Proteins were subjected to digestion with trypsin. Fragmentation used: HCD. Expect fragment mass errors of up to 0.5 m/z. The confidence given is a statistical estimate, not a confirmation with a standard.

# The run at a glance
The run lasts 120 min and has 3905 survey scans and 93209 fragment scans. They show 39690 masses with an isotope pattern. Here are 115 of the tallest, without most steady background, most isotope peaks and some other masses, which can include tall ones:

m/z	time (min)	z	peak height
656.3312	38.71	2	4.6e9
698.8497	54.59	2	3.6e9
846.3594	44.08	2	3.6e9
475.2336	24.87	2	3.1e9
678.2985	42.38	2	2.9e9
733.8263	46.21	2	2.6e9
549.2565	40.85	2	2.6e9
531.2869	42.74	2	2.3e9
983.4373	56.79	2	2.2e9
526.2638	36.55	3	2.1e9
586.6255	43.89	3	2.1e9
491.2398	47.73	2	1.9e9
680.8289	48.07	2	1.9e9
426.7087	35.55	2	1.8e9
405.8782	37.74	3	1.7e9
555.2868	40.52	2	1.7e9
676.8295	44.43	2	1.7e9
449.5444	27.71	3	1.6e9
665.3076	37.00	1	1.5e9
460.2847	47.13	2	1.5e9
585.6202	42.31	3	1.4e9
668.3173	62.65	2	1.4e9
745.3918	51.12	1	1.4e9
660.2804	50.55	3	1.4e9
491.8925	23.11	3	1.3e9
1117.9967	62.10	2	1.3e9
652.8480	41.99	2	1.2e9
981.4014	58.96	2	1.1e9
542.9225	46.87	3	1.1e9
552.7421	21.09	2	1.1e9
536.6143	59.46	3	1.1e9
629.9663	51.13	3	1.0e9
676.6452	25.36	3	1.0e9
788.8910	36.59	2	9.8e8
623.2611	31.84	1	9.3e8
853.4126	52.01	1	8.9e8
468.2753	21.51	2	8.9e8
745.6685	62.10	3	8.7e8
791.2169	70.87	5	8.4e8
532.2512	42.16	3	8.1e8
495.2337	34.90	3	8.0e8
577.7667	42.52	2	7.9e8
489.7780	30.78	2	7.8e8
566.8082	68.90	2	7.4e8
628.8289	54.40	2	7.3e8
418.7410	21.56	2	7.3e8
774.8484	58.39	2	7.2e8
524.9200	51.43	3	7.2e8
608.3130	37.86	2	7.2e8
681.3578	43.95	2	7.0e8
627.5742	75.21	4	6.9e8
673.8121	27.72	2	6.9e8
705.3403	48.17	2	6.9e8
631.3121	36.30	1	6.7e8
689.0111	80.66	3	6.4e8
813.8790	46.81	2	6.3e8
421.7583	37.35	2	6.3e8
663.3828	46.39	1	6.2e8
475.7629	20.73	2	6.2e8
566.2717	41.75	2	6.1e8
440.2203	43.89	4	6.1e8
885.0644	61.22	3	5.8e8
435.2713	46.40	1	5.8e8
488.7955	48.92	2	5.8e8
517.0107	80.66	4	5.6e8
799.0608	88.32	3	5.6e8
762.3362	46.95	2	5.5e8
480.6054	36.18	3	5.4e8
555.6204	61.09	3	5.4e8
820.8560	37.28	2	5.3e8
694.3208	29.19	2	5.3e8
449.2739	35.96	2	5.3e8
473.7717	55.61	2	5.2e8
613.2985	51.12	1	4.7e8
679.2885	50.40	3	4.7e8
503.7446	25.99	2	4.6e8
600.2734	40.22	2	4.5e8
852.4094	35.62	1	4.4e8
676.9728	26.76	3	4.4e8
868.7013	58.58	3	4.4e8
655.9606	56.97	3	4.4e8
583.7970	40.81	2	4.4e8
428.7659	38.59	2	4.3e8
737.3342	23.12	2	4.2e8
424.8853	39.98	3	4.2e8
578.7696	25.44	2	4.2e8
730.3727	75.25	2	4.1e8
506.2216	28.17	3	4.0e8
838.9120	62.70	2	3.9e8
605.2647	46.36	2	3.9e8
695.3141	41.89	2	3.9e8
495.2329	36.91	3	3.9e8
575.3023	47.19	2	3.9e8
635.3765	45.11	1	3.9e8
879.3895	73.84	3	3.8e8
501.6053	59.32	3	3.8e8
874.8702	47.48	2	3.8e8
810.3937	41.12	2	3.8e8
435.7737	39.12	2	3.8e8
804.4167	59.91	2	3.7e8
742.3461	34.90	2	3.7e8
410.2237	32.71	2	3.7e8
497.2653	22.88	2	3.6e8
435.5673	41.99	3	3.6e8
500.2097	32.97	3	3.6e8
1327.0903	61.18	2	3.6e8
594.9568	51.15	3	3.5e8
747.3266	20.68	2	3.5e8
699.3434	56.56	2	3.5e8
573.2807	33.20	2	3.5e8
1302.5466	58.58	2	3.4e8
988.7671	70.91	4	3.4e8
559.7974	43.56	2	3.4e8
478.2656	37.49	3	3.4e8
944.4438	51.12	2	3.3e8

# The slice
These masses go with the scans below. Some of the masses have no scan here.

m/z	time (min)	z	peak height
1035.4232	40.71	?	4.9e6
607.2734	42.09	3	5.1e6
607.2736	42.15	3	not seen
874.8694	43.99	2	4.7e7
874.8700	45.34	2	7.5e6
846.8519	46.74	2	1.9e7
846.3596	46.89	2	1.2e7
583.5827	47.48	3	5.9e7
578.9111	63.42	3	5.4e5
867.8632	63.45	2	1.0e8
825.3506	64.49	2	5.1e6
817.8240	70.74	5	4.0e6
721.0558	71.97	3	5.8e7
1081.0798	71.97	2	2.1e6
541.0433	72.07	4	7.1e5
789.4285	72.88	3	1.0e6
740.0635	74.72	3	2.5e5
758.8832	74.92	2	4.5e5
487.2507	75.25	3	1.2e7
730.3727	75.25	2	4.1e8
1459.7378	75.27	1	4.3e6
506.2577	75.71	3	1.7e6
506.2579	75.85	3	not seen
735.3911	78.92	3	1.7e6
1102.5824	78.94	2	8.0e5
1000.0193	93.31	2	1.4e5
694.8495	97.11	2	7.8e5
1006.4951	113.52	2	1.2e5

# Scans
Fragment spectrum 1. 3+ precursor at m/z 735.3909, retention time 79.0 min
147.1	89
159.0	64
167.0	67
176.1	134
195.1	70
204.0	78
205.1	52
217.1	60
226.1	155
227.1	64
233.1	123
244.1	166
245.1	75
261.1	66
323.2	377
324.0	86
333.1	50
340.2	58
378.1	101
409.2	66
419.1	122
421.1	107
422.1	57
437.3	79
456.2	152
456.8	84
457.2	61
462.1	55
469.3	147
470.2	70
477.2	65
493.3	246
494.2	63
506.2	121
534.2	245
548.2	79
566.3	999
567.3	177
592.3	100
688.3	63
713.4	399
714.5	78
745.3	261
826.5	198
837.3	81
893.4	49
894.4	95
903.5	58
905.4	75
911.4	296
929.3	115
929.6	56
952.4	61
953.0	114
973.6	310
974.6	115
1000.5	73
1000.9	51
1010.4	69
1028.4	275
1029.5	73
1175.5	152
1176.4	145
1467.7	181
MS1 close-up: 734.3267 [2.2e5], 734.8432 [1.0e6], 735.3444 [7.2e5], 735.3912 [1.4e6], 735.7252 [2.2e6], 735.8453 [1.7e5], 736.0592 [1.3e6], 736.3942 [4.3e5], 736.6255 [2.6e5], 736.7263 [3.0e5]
Peaks accounted for: y1 (147.1) | a1 (176.1) | b1 (204.0) | y2-H2O (226.1) | y2 (244.1) | y4 (469.3) | b4-H2O (477.2) | y5 (566.3) | y5 isotope (567.3) | y6 (713.4) | y6 isotope (714.5) | y7 (826.5) | y18²⁺ (953.0) | y8 (973.6) | y8 isotope (974.6) | y14 (1467.7)
Proposed peptide: [+43.0058]-C[+57.0215]PPPELPGGPSVFIFPPKPK
Estimated probability: 90%

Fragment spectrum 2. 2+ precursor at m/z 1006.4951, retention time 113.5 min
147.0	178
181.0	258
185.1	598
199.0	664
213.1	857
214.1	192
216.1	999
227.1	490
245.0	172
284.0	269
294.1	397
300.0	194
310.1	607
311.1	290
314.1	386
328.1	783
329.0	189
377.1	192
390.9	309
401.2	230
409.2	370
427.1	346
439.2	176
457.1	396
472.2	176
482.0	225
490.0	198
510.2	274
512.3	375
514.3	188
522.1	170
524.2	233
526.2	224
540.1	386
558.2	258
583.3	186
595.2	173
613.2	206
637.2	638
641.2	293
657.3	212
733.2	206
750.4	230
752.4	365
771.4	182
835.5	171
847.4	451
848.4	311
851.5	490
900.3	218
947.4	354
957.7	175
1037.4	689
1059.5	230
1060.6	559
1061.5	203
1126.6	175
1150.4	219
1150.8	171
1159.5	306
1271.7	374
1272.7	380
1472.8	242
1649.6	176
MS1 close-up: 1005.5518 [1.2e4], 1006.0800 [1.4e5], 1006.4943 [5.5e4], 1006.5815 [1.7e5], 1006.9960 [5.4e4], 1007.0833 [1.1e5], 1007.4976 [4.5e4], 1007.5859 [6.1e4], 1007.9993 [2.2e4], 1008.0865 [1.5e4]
Peaks accounted for: y1 (147.0) | b2-NH3 (199.0) | b2 (216.1) | y2 (294.1) | y3 (409.2) | y8-H2O²⁺ (510.2) | y4 (524.2) | y5 (637.2) | y6-NH3 (733.2) | y6 (750.4) | y7 (851.5) | y8 (1037.4) | y9 (1150.4) | y13 (1649.6)
Proposed peptide: SQFPESWLWTIIDDFK
Estimated probability: 99%

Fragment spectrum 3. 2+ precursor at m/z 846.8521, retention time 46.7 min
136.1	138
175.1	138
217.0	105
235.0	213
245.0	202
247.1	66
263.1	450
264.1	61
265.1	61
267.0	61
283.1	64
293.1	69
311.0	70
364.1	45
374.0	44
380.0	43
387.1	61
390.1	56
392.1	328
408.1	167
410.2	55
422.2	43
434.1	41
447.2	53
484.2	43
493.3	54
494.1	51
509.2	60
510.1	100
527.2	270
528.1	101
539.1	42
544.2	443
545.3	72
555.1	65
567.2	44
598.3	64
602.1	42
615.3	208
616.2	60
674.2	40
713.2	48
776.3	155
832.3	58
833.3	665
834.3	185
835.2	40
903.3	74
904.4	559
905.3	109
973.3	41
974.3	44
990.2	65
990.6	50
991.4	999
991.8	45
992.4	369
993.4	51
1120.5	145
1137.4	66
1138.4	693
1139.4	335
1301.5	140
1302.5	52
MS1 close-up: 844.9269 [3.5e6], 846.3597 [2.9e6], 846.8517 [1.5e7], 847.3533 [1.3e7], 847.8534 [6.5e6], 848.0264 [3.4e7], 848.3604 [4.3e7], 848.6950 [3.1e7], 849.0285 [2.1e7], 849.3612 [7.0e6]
Peaks accounted for: Imm-Y (136.1) | y1 (175.1) | a2 (235.0) | b2-H2O (245.0) | b2 (263.1) | a3 (364.1) | b3-H2O (374.0) | b3 (392.1) | y8-H2O²⁺ (408.1) | a4 or y5-H2O (527.2) | y5 (545.3) | b4 (555.1) | y6-H2O (598.3) | y6 (616.2) | a5 (674.2) | y7 (776.3) | a7 (832.3) | y8 (833.3) | y8 isotope (834.3) | y9 (904.4) | y9 isotope (905.3) | y10-H2O (973.3) | y10-NH3 (974.3) | y10 (991.4) | y11-H2O or a10 (1120.5) | y11 (1138.4) | y11 isotope (1139.4) | y12 (1301.5)
Proposed peptide: FDEYFSAGC[+57.0215]APGSQ[+0.9840]R
Estimated probability: 40%

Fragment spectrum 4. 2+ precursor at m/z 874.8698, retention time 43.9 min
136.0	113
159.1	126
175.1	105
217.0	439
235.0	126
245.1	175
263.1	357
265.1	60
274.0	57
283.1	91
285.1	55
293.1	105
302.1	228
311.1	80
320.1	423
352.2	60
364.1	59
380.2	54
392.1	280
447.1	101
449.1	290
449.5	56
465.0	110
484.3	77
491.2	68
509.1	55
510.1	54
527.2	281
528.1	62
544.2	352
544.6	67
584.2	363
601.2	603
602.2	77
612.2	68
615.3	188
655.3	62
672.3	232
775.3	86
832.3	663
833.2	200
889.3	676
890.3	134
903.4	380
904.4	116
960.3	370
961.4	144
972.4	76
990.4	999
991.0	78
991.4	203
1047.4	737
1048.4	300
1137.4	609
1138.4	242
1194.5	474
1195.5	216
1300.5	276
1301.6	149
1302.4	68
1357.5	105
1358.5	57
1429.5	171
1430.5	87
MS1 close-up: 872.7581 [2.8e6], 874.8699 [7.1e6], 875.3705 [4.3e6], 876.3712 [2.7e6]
Peaks accounted for: Imm-Y (136.0) | y1 (175.1) | y2-H2O (285.1) | b2-H2O (302.1) | b2 (320.1) | y4 (447.1) | b3 (449.1) | y5-NH3 (527.2) | y5-NH3 isotope (528.1) | y5 (544.2) | a4 (584.2) | b4 (612.2) | y6 (615.3) | y7 (775.3) | y8 (832.3) | y8 isotope (833.2) | y9 (903.4) | y9 isotope (904.4) | y10-H2O (972.4) | y10 (990.4) | y11 (1137.4) | y11 isotope (1138.4) | y12 (1300.5) | y12 isotope (1301.6) | b11 (1302.4) | y13 (1429.5) | y13 isotope (1430.5)
Proposed peptide: [+57.0215]-FDEYFSAGC[+57.0215]APGSQR
Estimated probability: 30%
Also possible: FD[+57.0215]EYFSAGC[+57.0215]APGSQR, probability 30%; FDE[+57.0215]YFSAGC[+57.0215]APGSQR, probability 10%

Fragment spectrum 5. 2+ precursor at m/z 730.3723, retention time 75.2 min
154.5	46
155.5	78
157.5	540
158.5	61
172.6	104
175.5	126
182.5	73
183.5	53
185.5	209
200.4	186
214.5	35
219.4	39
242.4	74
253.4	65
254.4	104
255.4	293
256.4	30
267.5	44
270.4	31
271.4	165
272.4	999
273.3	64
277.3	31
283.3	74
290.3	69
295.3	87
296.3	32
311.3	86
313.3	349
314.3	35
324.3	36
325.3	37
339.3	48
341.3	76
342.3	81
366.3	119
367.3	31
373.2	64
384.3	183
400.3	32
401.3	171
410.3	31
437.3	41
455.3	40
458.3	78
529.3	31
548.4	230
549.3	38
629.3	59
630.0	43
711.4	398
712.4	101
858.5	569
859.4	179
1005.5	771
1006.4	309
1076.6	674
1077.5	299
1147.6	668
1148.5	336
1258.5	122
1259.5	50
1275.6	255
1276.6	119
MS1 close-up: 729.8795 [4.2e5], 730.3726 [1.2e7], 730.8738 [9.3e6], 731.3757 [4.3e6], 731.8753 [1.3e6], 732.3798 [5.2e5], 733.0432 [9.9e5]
Peaks accounted for: y2-H2O (254.4) | y2 (272.4) | b3-H2O (295.3) | b3 (313.3) | b4-H2O (366.3) | b4 (384.3) | y3 (401.3) | b5-H2O (437.3) | b5 (455.3) | y4 (548.4) | y4 isotope (549.3) | y5 (711.4) | y5 isotope (712.4) | y6 (858.5) | y6 isotope (859.4) | y7 (1005.5) | y7 isotope (1006.4) | y8 (1076.6) | y8 isotope (1077.5) | y9 (1147.6) | y9 isotope (1148.5) | y10 (1275.6) | y10 isotope (1276.6)
Proposed peptide: AIQAAFFYFEPR
Estimated probability: 99%

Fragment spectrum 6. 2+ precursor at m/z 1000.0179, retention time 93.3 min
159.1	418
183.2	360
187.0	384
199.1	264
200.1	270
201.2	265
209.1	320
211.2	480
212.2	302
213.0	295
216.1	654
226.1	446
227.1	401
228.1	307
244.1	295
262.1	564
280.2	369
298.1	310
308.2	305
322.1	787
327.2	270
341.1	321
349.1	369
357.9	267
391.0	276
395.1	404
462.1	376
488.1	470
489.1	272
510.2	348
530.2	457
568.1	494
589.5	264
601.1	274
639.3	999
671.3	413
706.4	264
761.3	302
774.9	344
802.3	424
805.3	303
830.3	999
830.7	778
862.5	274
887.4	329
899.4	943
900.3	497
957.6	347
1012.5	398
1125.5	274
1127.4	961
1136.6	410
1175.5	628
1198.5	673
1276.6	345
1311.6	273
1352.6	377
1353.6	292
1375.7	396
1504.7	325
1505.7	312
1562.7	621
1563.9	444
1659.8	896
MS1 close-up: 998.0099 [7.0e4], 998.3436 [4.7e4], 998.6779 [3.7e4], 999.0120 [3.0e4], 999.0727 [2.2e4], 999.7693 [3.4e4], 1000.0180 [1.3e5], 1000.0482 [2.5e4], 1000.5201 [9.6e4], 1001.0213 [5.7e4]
Peaks accounted for: a2 (199.1) | b2-H2O (209.1) | y2-H2O (244.1) | y2 (262.1) | b3-H2O (322.1) | y3 (349.1) | y4 (462.1) | a7 (706.4) | y7 (761.3) | y15²⁺ (830.7) | b10 (1125.5) | y10 (1136.6) | y12 (1352.6) | y12 isotope (1353.6) | y14 (1562.7) | y15 (1659.8)
Proposed peptide: EPLPPLSEDFLLDALSKD
Estimated probability: 99%

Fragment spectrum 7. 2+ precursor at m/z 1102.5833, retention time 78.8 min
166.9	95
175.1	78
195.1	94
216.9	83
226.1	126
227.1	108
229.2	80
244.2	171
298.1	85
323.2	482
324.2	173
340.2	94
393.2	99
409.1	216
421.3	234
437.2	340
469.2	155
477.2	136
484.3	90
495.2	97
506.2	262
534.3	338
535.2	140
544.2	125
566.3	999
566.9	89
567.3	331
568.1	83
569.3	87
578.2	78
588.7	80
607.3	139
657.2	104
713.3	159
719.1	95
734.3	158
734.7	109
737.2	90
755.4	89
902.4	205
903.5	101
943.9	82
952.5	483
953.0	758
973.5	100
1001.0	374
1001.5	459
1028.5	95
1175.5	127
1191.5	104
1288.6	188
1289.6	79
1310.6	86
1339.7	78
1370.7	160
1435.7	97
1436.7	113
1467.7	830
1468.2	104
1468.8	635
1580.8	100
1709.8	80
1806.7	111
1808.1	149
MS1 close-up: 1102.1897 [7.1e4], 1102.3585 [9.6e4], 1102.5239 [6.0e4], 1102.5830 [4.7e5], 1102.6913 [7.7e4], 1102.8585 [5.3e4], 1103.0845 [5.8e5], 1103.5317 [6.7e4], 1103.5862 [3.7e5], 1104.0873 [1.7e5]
Same neutral mass as scan 1, in a different charge state and at about the same time. The peaks in common include that scan's y2, y4, y5, y6, y8, y14 and y18²⁺.
Peaks accounted for: y2-H2O (226.1) | y2 (244.2) | y4 (469.2) | b4-H2O (477.2) | b4 (495.2) | y5 (566.3) | y12²⁺ (657.2) | y6 (713.3) | b6-H2O (719.1) | y14²⁺ (734.3) | b6 (737.2) | y18²⁺ (953.0) | y8 (973.5) | y19²⁺ (1001.5) | y13 (1370.7) | y14 (1467.7) | y15 (1580.8) | y16 (1709.8)
Proposed peptide: [+43.0058]-C[+57.0215]PPPELPGGPSVFIFPPKPK
Estimated probability: 85%

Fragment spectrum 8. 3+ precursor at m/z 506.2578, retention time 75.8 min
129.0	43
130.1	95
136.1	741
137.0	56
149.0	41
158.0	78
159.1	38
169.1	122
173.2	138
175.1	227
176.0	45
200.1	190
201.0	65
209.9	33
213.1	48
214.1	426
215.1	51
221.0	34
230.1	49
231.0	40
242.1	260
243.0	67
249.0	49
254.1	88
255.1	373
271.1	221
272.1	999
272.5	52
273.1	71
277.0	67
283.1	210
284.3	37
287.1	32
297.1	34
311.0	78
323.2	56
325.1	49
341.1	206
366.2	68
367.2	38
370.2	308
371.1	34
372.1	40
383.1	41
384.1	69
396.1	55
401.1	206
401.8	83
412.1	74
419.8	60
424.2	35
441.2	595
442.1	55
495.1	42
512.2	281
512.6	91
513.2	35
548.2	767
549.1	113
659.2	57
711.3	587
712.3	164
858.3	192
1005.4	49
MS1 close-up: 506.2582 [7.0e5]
Compared with scan 5, the neutral mass is about 57.02 Da heavier. Shared peaks include that scan's y2, y3, y4, y5, y6 and y7. Moved by the same mass: scan 5's b3 to 370.2, b4 to 441.2, b5 to 512.2.
Peaks accounted for: b1 (129.0) | Imm-Y (136.1) | y1-NH3 (158.0) | y1 (175.1) | a2 (214.1) | b2 (242.1) | y2-H2O (254.1) | y2-NH3 (255.1) | y2 (272.1) | b3 (370.2) | b3 isotope (371.1) | y3-NH3 (384.1) | y3 (401.1) | b4-NH3 (424.2) | b4 (441.2) | b4 isotope (442.1) | b5 (512.2) | y4 (548.2) | y4 isotope (549.1) | b6 (659.2) | y5 (711.3) | y5 isotope (712.3) | y6 (858.3) | y7 (1005.4)
Proposed peptide: [+57.0215]-AIQAAFFYFEPR
Estimated probability: 90%

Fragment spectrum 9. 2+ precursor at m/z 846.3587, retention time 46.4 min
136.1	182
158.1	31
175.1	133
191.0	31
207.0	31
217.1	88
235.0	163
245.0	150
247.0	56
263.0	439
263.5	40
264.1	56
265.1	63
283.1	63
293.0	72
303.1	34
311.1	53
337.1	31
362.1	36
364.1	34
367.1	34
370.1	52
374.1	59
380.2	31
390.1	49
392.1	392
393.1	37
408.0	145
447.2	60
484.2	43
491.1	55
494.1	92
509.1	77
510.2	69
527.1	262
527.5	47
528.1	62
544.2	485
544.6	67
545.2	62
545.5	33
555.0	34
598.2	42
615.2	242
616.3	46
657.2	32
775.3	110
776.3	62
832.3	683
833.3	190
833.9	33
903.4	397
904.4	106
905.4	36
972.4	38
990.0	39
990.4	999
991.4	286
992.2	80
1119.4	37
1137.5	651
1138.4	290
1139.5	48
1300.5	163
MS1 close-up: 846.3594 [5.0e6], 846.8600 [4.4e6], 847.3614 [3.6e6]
Peaks accounted for: Imm-Y (136.1) | y1-NH3 (158.1) | y1 (175.1) | a2 (235.0) | b2-H2O (245.0) | b2 (263.0) | y2 (303.1) | a3 (364.1) | b3-H2O (374.1) | y3 (390.1) | b3 (392.1) | b3 isotope (393.1) | y4 (447.2) | a4 (527.1) | y5 (544.2) | y6-NH3 (598.2) | y6 (615.2) | y6 isotope (616.3) | y7 (775.3) | y7 isotope (776.3) | y8 (832.3) | y8 isotope (833.3) | y9 (903.4) | y9 isotope (904.4) | y10-H2O (972.4) | y10 (990.4) | y10 isotope (991.4) | y11-H2O (1119.4) | y11 (1137.5) | y11 isotope (1138.4) | y12 (1300.5)
Proposed peptide: FDEYFSAGC[+57.0215]APGSQR
Estimated probability: 99%

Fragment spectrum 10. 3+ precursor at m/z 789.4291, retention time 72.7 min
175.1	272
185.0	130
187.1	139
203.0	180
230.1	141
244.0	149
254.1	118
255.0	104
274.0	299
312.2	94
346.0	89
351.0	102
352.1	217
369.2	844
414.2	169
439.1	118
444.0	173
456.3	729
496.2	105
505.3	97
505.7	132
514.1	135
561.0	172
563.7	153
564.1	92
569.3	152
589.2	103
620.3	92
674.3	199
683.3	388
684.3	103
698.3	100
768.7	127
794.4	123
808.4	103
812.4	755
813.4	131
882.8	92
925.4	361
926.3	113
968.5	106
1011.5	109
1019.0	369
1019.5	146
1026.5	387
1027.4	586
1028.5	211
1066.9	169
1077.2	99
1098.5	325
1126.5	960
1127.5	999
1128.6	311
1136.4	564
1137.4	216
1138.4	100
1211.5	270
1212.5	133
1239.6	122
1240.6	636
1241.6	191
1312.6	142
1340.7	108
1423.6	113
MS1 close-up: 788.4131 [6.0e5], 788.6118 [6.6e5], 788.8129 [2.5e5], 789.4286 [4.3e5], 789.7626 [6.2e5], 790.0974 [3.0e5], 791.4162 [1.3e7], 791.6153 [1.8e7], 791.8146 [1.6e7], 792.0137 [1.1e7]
Peaks accounted for: y1 (175.1) | y3²⁺ (185.0) | y2-H2O (254.1) | y3-H2O (351.0) | y3-NH3 (352.1) | y3 (369.2) | y4 (456.3) | b10²⁺ or y9²⁺ (514.1) | b11²⁺ (563.7) | y5 (569.3) | b12²⁺ (620.3) | b6 (674.3) | y6 (683.3) | y6 isotope (684.3) | y7-H2O (794.4) | y7 (812.4) | y7 isotope (813.4) | y8 (925.4) | y8 isotope (926.3) | y18²⁺ (968.5) | y19²⁺ (1019.0) | y9 (1026.5) | b10 (1027.4) | b10 isotope (1028.5) | b11 (1126.5) | y10 (1127.5) | y10 isotope (1128.6) | b12 (1239.6) | y11 (1240.6) | y11 isotope (1241.6) | b13 (1340.7) | b14-H2O (1423.6)
Proposed peptide: DTLTSRPAQGVITTLENISPPR
Estimated probability: 99%

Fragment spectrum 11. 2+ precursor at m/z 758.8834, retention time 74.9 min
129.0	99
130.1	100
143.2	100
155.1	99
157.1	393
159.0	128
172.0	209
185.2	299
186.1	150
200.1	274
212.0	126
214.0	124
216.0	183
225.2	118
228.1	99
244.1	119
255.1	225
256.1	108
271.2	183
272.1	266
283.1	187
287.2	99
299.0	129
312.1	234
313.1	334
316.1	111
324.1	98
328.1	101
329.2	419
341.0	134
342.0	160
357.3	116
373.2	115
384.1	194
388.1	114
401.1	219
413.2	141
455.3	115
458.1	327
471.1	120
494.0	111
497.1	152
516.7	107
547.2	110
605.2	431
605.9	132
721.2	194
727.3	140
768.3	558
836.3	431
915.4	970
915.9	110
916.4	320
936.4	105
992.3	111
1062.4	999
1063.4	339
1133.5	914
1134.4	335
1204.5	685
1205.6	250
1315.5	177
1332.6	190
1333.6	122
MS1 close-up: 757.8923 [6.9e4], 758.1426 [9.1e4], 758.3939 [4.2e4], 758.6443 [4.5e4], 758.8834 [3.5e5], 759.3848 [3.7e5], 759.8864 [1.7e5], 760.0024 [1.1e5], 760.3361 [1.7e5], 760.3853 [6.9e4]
Relative to scan 5, the neutral mass is about 57.02 Da heavier. The peaks in common include that scan's b3, b4, b5 and y2. Shifted by that mass: that scan's y3 to 458.1, y4 to 605.2, y5 to 768.3, y6 to 915.4, y7 to 1062.4.
Peaks accounted for: a2 (157.1) | b2 (185.2) | y2-NH3 (255.1) | y2 (272.1) | b3 (313.1) | b4 (384.1) | b5 (455.3) | y3 (458.1) | y4 (605.2) | y5 (768.3) | y6 (915.4) | y7 (1062.4) | y7 isotope (1063.4) | y8 (1133.5) | y8 isotope (1134.4) | y9 (1204.5) | y9 isotope (1205.6) | y10 (1332.6) | y10 isotope (1333.6)
Proposed peptide: AIQAAFFYFE[+57.0215]PR
Estimated probability: 60%

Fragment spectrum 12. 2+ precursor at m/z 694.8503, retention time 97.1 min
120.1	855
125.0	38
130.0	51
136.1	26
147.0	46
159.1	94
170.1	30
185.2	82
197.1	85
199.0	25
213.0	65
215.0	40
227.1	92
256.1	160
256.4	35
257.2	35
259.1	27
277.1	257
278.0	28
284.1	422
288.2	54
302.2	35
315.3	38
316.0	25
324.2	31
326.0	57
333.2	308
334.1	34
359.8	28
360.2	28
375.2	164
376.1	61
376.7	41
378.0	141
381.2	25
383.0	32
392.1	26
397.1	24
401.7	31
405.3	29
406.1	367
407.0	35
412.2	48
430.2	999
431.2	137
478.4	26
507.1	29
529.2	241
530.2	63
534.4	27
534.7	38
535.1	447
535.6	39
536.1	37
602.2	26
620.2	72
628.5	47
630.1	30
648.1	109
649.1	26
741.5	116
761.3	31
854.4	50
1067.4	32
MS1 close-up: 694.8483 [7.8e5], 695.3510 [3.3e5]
Peaks accounted for: Imm-F (120.1) | y1-NH3 (130.0) | y1 (147.0) | Imm-W (159.1) | b2 (259.1) | y2 (333.2) | a3 (378.0) | b3 (406.1) | b3 isotope (407.0) | y3-H2O (412.2) | y3 (430.2) | y3 isotope (431.2) | a4 (507.1) | y4 (529.2) | y4 isotope (530.2) | b4 (535.1) | a5 (620.2) | b5-H2O (630.1) | b5 (648.1) | b5 isotope (649.1) | y6 (741.5) | b6 (761.3) | y7 (854.4)
Proposed peptide: C[+39.9949]DFEILVVPWK
Estimated probability: 75%

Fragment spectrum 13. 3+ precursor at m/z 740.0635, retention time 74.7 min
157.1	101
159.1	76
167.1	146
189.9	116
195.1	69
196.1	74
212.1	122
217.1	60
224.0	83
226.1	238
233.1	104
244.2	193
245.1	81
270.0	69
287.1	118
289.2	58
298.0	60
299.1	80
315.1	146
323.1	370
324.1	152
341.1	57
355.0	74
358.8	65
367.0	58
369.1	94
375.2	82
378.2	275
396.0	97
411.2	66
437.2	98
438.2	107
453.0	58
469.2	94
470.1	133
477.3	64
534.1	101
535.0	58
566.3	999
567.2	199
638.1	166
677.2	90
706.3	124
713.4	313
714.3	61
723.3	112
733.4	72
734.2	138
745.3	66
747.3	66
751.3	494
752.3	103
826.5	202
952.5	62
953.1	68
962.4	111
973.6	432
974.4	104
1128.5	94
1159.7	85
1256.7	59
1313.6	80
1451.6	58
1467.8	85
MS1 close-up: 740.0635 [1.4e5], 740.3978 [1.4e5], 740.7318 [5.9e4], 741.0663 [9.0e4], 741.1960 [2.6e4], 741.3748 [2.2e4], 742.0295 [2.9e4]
Peaks accounted for: -
Proposed peptide: unidentified

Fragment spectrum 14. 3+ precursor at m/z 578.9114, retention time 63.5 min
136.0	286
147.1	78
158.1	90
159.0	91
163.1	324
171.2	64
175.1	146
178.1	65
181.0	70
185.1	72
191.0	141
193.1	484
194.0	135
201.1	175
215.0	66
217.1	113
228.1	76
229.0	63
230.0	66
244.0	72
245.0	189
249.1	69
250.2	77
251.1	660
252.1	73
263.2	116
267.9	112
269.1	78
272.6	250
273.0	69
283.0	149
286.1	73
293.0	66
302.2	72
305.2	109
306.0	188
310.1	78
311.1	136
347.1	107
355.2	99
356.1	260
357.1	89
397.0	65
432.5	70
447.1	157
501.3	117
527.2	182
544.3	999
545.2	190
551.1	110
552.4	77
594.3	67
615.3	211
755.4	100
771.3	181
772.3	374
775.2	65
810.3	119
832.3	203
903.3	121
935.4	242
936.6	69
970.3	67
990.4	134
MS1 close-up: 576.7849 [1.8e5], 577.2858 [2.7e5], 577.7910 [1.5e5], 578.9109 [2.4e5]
Against scan 9, the neutral mass is about 43.01 Da heavier. Shared peaks include that scan's y1, y4, y5, y6, y7 and y10. Shifted by that mass: that scan's b2 to 306.0.
Peaks accounted for: Imm-Y (136.0) | y1-NH3 (158.1) | a1 (163.1) | y1 (175.1) | b1 (191.0) | y5²⁺ (272.6) | y2-NH3 (286.1) | b2 (306.0) | y4 (447.1) | y5-NH3 (527.2) | y5 (544.3) | y5 isotope (545.2) | y6 (615.3) | y7 (775.2) | b6 or y8 (832.3) | y9 or b7 (903.3) | y10 (990.4)
Proposed peptide: [+43.0058]-FDEYFSAGC[+57.0215]APGSQR
Estimated probability: 85%

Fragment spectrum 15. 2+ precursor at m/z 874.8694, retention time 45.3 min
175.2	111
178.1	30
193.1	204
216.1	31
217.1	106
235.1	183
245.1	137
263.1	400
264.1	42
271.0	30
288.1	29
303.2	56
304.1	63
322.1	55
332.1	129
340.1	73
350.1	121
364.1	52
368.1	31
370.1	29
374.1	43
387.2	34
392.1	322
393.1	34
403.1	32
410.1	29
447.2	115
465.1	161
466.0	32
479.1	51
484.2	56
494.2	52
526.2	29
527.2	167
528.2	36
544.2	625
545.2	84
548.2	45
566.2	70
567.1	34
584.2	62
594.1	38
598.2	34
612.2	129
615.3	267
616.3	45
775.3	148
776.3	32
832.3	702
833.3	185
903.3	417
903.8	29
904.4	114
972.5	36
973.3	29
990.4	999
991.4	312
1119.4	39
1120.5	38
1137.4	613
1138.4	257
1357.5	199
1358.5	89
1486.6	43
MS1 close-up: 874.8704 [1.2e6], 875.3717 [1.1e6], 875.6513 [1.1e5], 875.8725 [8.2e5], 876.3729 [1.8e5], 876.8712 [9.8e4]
Peaks accounted for: -
Proposed peptide: no reliable match

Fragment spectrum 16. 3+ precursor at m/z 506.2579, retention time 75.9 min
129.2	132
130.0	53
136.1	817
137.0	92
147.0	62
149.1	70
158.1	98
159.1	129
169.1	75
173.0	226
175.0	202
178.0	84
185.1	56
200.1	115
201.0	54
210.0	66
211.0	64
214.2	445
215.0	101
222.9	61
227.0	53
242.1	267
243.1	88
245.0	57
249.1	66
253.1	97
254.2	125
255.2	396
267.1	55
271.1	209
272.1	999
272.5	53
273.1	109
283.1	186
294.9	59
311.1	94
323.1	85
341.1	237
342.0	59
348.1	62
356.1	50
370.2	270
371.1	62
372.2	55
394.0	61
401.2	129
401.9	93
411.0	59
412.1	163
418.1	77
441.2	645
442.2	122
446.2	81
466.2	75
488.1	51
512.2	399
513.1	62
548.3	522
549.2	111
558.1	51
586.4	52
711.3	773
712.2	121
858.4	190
The same precursor as scan 8 and at about the same time. Shared peaks include that scan's b4, b5, y1, y2, y3, y4, y5 and y6.
Peaks accounted for: Imm-Y (136.1) | y1-NH3 (158.1) | y1 (175.0) | a2 (214.2) | b2 (242.1) | y2-H2O (254.2) | y2 (272.1) | y5²⁺ (356.1) | b3 (370.2) | b3 isotope (371.1) | y3 (401.2) | b4 (441.2) | b4 isotope (442.2) | b5 (512.2) | b5 isotope (513.1) | y4 (548.3) | y4 isotope (549.2) | y5 (711.3) | y5 isotope (712.2) | y6 (858.4)
Proposed peptide: [+57.0215]-AIQAAFFYFEPR
Estimated probability: 90%

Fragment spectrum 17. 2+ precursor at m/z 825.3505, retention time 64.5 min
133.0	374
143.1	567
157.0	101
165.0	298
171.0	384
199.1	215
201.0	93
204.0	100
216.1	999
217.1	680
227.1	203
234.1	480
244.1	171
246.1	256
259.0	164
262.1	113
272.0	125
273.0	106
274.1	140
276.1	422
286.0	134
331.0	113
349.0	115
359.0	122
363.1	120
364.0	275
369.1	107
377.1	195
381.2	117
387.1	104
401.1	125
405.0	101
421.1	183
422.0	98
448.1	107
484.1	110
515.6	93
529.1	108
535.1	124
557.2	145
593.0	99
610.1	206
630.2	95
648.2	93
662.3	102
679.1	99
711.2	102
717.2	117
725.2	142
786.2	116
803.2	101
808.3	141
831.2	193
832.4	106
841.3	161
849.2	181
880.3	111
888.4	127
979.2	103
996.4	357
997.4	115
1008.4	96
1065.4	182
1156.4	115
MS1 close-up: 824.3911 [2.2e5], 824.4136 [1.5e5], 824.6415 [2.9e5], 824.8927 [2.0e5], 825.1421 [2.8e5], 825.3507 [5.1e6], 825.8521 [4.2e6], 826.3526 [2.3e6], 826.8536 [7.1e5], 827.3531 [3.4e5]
Peaks accounted for: a2 (143.1) | b2 (171.0) | y2-H2O (216.1) | y2 (234.1) | a3 (244.1) | b3 (272.0) | a4 (359.0) | y3-H2O (363.1) | y3-NH3 (364.0) | b4-H2O (369.1) | y3 (381.2) | b4 (387.1) | b5-H2O (529.1) | b6-H2O (630.2) | b6 (648.2) | b7-H2O (717.2) | b8-H2O (831.2) | b8-H2O isotope (832.4) | b8 (849.2) | b9 (996.4) | b9 isotope (997.4) | b10 (1156.4)
Proposed peptide: AVTDC[+57.0215]TSNFC[+57.0215]LFQS
Estimated probability: 99%

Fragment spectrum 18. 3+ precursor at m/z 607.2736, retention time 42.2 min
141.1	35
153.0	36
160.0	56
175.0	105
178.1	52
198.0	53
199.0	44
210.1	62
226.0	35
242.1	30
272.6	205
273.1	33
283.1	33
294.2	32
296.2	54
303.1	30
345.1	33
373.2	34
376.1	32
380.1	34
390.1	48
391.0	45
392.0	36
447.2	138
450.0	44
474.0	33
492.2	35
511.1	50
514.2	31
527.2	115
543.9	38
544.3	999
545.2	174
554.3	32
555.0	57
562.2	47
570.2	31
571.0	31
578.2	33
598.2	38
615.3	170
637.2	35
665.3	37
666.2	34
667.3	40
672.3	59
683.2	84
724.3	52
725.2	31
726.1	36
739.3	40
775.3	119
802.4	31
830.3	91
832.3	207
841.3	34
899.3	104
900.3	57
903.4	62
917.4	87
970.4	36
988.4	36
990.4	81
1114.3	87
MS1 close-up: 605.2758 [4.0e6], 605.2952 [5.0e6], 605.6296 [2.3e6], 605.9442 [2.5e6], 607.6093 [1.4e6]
Compared with scan 9, the neutral mass is about 128.10 Da heavier. The peaks in common include scan 9's y2, y4, y5, y6, y7, y8, y9 and y10.
Peaks accounted for: y1 (175.0) | y5²⁺ (272.6) | y2 (303.1) | y4 (447.2) | a4 (492.2) | y5-NH3 (527.2) | y5 (544.3) | y5 isotope (545.2) | y6-NH3 (598.2) | y6 (615.3) | b5-H2O (665.3) | b5 (683.2) | y7 (775.3) | a6 (802.4) | b6 (830.3) | y8 (832.3) | b7-H2O (899.3) | b7-H2O isotope (900.3) | y9 (903.4) | b7 (917.4) | b8-H2O (970.4) | b8 (988.4) | y10 (990.4)
Proposed peptide: KFDEYFSAGC[+57.0215]APGSQR
Estimated probability: 99%

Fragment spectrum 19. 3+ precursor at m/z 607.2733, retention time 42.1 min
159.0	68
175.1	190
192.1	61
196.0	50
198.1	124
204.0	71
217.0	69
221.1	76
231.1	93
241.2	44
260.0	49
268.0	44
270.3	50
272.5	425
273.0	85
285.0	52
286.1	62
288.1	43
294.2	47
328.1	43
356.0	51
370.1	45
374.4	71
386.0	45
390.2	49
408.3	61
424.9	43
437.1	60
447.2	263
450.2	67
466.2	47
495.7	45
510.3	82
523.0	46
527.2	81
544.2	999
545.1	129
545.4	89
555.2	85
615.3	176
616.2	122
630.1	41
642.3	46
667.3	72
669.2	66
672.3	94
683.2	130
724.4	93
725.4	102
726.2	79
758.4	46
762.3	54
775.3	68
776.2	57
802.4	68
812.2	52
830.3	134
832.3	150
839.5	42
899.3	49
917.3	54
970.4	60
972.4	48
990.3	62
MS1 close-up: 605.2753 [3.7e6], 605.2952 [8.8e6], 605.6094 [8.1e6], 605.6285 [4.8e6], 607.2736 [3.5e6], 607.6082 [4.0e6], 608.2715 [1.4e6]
The same precursor as scan 18 and at about the same time. The peaks in common include scan 18's y1, y4, y5, y5²⁺, y6, y7, y8 and y10.
Peaks accounted for: y1 (175.1) | y5²⁺ (272.5) | y2-NH3 (286.1) | y3 (390.2) | y4 (447.2) | y10²⁺ (495.7) | y5-NH3 (527.2) | y5 (544.2) | y5 isotope (545.1) | y6 (615.3) | b5 (683.2) | y7 (775.3) | b6 (830.3) | y8 (832.3) | b7-H2O (899.3) | b7 (917.3) | b8-H2O (970.4) | y10 (990.3)
Proposed peptide: KFDEYFSAGC[+57.0215]APGSQR
Estimated probability: 99%

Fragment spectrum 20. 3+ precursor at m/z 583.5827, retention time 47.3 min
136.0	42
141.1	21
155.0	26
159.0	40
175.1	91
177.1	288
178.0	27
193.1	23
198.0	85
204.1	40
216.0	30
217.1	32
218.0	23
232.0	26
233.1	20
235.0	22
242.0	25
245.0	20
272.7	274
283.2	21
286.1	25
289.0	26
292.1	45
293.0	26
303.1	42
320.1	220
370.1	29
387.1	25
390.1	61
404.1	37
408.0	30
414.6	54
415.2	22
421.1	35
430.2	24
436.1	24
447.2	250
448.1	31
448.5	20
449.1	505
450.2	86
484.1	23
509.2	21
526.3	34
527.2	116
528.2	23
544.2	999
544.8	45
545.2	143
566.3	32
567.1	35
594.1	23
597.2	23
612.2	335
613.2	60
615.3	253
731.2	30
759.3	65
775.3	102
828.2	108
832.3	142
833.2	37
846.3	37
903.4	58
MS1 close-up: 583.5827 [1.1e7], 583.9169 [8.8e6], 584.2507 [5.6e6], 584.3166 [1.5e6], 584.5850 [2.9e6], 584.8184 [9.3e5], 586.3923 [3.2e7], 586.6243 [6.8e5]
Compared with scan 9, the neutral mass is about 57.02 Da heavier. Recurring here: that scan's y2, y3, y4, y5, y6, y7, y8 and y9. Shifted by that mass: that scan's b2 to 320.1, b3 to 449.1.
Peaks accounted for: Imm-Y (136.0) | y1 (175.1) | a1 (177.1) | y5²⁺ (272.7) | y2-NH3 (286.1) | a2 (292.1) | y2 (303.1) | b2 (320.1) | y3 (390.1) | a3 (421.1) | y4 (447.2) | y4 isotope (448.1) | b3 (449.1) | b3 isotope (450.2) | y5-H2O (526.3) | y5-NH3 (527.2) | y5-NH3 isotope (528.2) | y5 (544.2) | y6-H2O (597.2) | b4 (612.2) | b4 isotope (613.2) | y6 (615.3) | b5 (759.3) | y7 (775.3) | b6-H2O (828.2) | y8 (832.3) | y8 isotope (833.2) | b6 (846.3) | y9 (903.4)
Proposed peptide: [+57.0215]-FDEYFSAGC[+57.0215]APGSQR
Estimated probability: 70%

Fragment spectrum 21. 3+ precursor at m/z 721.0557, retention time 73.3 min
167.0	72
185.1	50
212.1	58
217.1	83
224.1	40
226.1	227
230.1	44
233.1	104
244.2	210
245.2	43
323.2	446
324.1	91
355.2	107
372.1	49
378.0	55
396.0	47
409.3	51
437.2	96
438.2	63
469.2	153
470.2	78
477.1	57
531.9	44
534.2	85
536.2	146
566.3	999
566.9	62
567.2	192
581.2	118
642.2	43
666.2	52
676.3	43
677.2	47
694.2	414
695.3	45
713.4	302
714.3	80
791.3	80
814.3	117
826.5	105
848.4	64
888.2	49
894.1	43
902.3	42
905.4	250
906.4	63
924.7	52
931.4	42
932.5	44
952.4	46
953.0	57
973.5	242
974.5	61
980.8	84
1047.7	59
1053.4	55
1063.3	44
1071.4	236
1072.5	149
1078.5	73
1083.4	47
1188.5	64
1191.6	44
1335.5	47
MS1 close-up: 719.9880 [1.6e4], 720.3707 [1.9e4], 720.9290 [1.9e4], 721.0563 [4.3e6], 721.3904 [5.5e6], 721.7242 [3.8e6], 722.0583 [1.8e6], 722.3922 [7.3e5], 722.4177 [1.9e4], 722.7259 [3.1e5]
Against scan 1, the neutral mass is about 43.01 Da lighter. Shared peaks include that scan's y2, y4, y5, y6, y7, y8 and y18²⁺.
Peaks accounted for: y2-H2O (226.1) | a2 (230.1) | y2 (244.2) | b3 or y3-NH3 (355.2) | y3 (372.1) | y4 (469.2) | b11-H2O²⁺ (536.2) | y5 (566.3) | b5 (581.2) | a6 (666.2) | b6-H2O (676.3) | b6 (694.2) | b6 isotope (695.3) | y6 (713.4) | y6 isotope (714.3) | b7 (791.3) | y7 (826.5) | b8 (848.4) | b9 (905.4) | b9 isotope (906.4) | y18²⁺ (953.0) | y8 (973.5) | y8 isotope (974.5) | b11-H2O (1071.4) | b11-H2O isotope (1072.5) | b12 (1188.5) | b13 (1335.5)
Proposed peptide: C[+57.0215]PPPELPGGPSVFIFPPKPK
Estimated probability: 99%

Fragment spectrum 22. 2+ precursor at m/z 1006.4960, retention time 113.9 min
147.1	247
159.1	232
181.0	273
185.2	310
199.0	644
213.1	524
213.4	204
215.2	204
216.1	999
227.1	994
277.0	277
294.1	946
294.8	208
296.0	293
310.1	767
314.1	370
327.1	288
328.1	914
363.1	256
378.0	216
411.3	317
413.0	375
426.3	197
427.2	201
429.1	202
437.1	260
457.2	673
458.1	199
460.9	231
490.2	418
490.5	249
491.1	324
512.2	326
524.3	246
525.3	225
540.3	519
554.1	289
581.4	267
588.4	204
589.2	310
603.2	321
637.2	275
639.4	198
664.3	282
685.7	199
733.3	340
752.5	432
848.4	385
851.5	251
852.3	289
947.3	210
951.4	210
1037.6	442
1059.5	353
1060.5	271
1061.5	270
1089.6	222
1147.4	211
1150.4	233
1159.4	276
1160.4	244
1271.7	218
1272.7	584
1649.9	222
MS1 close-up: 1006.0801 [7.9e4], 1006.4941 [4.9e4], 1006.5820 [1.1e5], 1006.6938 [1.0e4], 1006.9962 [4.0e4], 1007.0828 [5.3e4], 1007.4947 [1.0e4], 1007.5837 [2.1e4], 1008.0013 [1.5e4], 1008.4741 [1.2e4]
Same precursor as scan 2 and at about the same time. The peaks in common include that scan's y1, y2, y4, y5, y7, y8, y9 and y13.
Peaks accounted for: y1 (147.1) | Imm-W (159.1) | b2-NH3 (199.0) | b2 (216.1) | y2-NH3 (277.0) | y2 (294.1) | b3 (363.1) | y4 (524.3) | b5 (589.2) | y5 (637.2) | y7 (851.5) | y8 (1037.6) | y9 (1150.4) | y13 (1649.9)
Proposed peptide: SQFPESWLWTIIDDFK
Estimated probability: 99%

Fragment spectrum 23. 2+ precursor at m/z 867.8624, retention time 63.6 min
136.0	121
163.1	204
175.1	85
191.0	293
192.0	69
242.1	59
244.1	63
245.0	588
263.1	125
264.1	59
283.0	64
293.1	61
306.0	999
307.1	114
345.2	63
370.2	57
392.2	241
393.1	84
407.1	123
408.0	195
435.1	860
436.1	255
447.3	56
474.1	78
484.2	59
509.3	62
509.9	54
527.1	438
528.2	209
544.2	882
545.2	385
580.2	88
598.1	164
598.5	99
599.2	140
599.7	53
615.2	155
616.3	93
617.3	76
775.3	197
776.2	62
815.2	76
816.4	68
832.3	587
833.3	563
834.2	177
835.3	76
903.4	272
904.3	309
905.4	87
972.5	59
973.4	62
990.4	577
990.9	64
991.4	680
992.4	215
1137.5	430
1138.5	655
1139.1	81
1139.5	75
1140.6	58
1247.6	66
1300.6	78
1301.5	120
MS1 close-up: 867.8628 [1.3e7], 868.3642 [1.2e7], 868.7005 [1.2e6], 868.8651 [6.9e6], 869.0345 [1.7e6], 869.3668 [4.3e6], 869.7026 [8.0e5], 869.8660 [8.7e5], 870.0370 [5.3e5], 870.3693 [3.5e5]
The same neutral mass as scan 14, in a different charge state and at about the same time. Recurring here: scan 14's b1, b2, y1, y4, y5, y6, y7 and y10.
Peaks accounted for: Imm-Y (136.0) | a1 (163.1) | y1 (175.1) | b1 (191.0) | b2 (306.0) | a3 (407.1) | b3 (435.1) | b3 isotope (436.1) | y4 (447.3) | y5 (544.2) | y5 isotope (545.2) | b4-H2O (580.2) | b4 (598.1) | y6 (615.2) | y7 (775.3) | y7 isotope (776.2) | y8 or b6 (832.3) | y9 (903.4) | y10-H2O (972.5) | y10-NH3 (973.4) | y10 (990.4) | y11 (1137.5) | y12 (1300.6)
Proposed peptide: [+43.0058]-FDEYFSAGC[+57.0215]APGSQR
Estimated probability: 85%

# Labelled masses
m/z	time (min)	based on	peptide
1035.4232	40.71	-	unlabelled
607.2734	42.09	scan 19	KFDEYFSAGC[+57.0215]APGSQR
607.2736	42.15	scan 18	KFDEYFSAGC[+57.0215]APGSQR
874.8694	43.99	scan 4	[+57.0215]-FDEYFSAGC[+57.0215]APGSQR (only a guess)
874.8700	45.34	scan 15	unlabelled
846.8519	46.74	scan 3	FDEYFSAGC[+57.0215]APGSQ[+0.9840]R (only a guess)
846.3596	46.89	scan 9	FDEYFSAGC[+57.0215]APGSQR
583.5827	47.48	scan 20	[+57.0215]-FDEYFSAGC[+57.0215]APGSQR (uncertain)
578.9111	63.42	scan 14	[+43.0058]-FDEYFSAGC[+57.0215]APGSQR
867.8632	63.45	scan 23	[+43.0058]-FDEYFSAGC[+57.0215]APGSQR
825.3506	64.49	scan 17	AVTDC[+57.0215]TSNFC[+57.0215]LFQS
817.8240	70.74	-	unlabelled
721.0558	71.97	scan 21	C[+57.0215]PPPELPGGPSVFIFPPKPK
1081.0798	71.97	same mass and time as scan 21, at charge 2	C[+57.0215]PPPELPGGPSVFIFPPKPK
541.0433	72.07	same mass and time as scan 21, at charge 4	C[+57.0215]PPPELPGGPSVFIFPPKPK
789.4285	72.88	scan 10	DTLTSRPAQGVITTLENISPPR
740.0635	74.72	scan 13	unlabelled
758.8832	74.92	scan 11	AIQAAFFYFE[+57.0215]PR (uncertain)
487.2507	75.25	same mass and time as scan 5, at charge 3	AIQAAFFYFEPR
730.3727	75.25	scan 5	AIQAAFFYFEPR
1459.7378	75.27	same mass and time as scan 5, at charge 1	AIQAAFFYFEPR
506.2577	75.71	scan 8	[+57.0215]-AIQAAFFYFEPR
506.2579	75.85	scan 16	[+57.0215]-AIQAAFFYFEPR
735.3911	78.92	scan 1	[+43.0058]-C[+57.0215]PPPELPGGPSVFIFPPKPK
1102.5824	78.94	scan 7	[+43.0058]-C[+57.0215]PPPELPGGPSVFIFPPKPK
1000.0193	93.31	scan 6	EPLPPLSEDFLLDALSKD
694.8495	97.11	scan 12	C[+39.9949]DFEILVVPWK (uncertain)
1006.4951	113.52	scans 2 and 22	SQFPESWLWTIIDDFK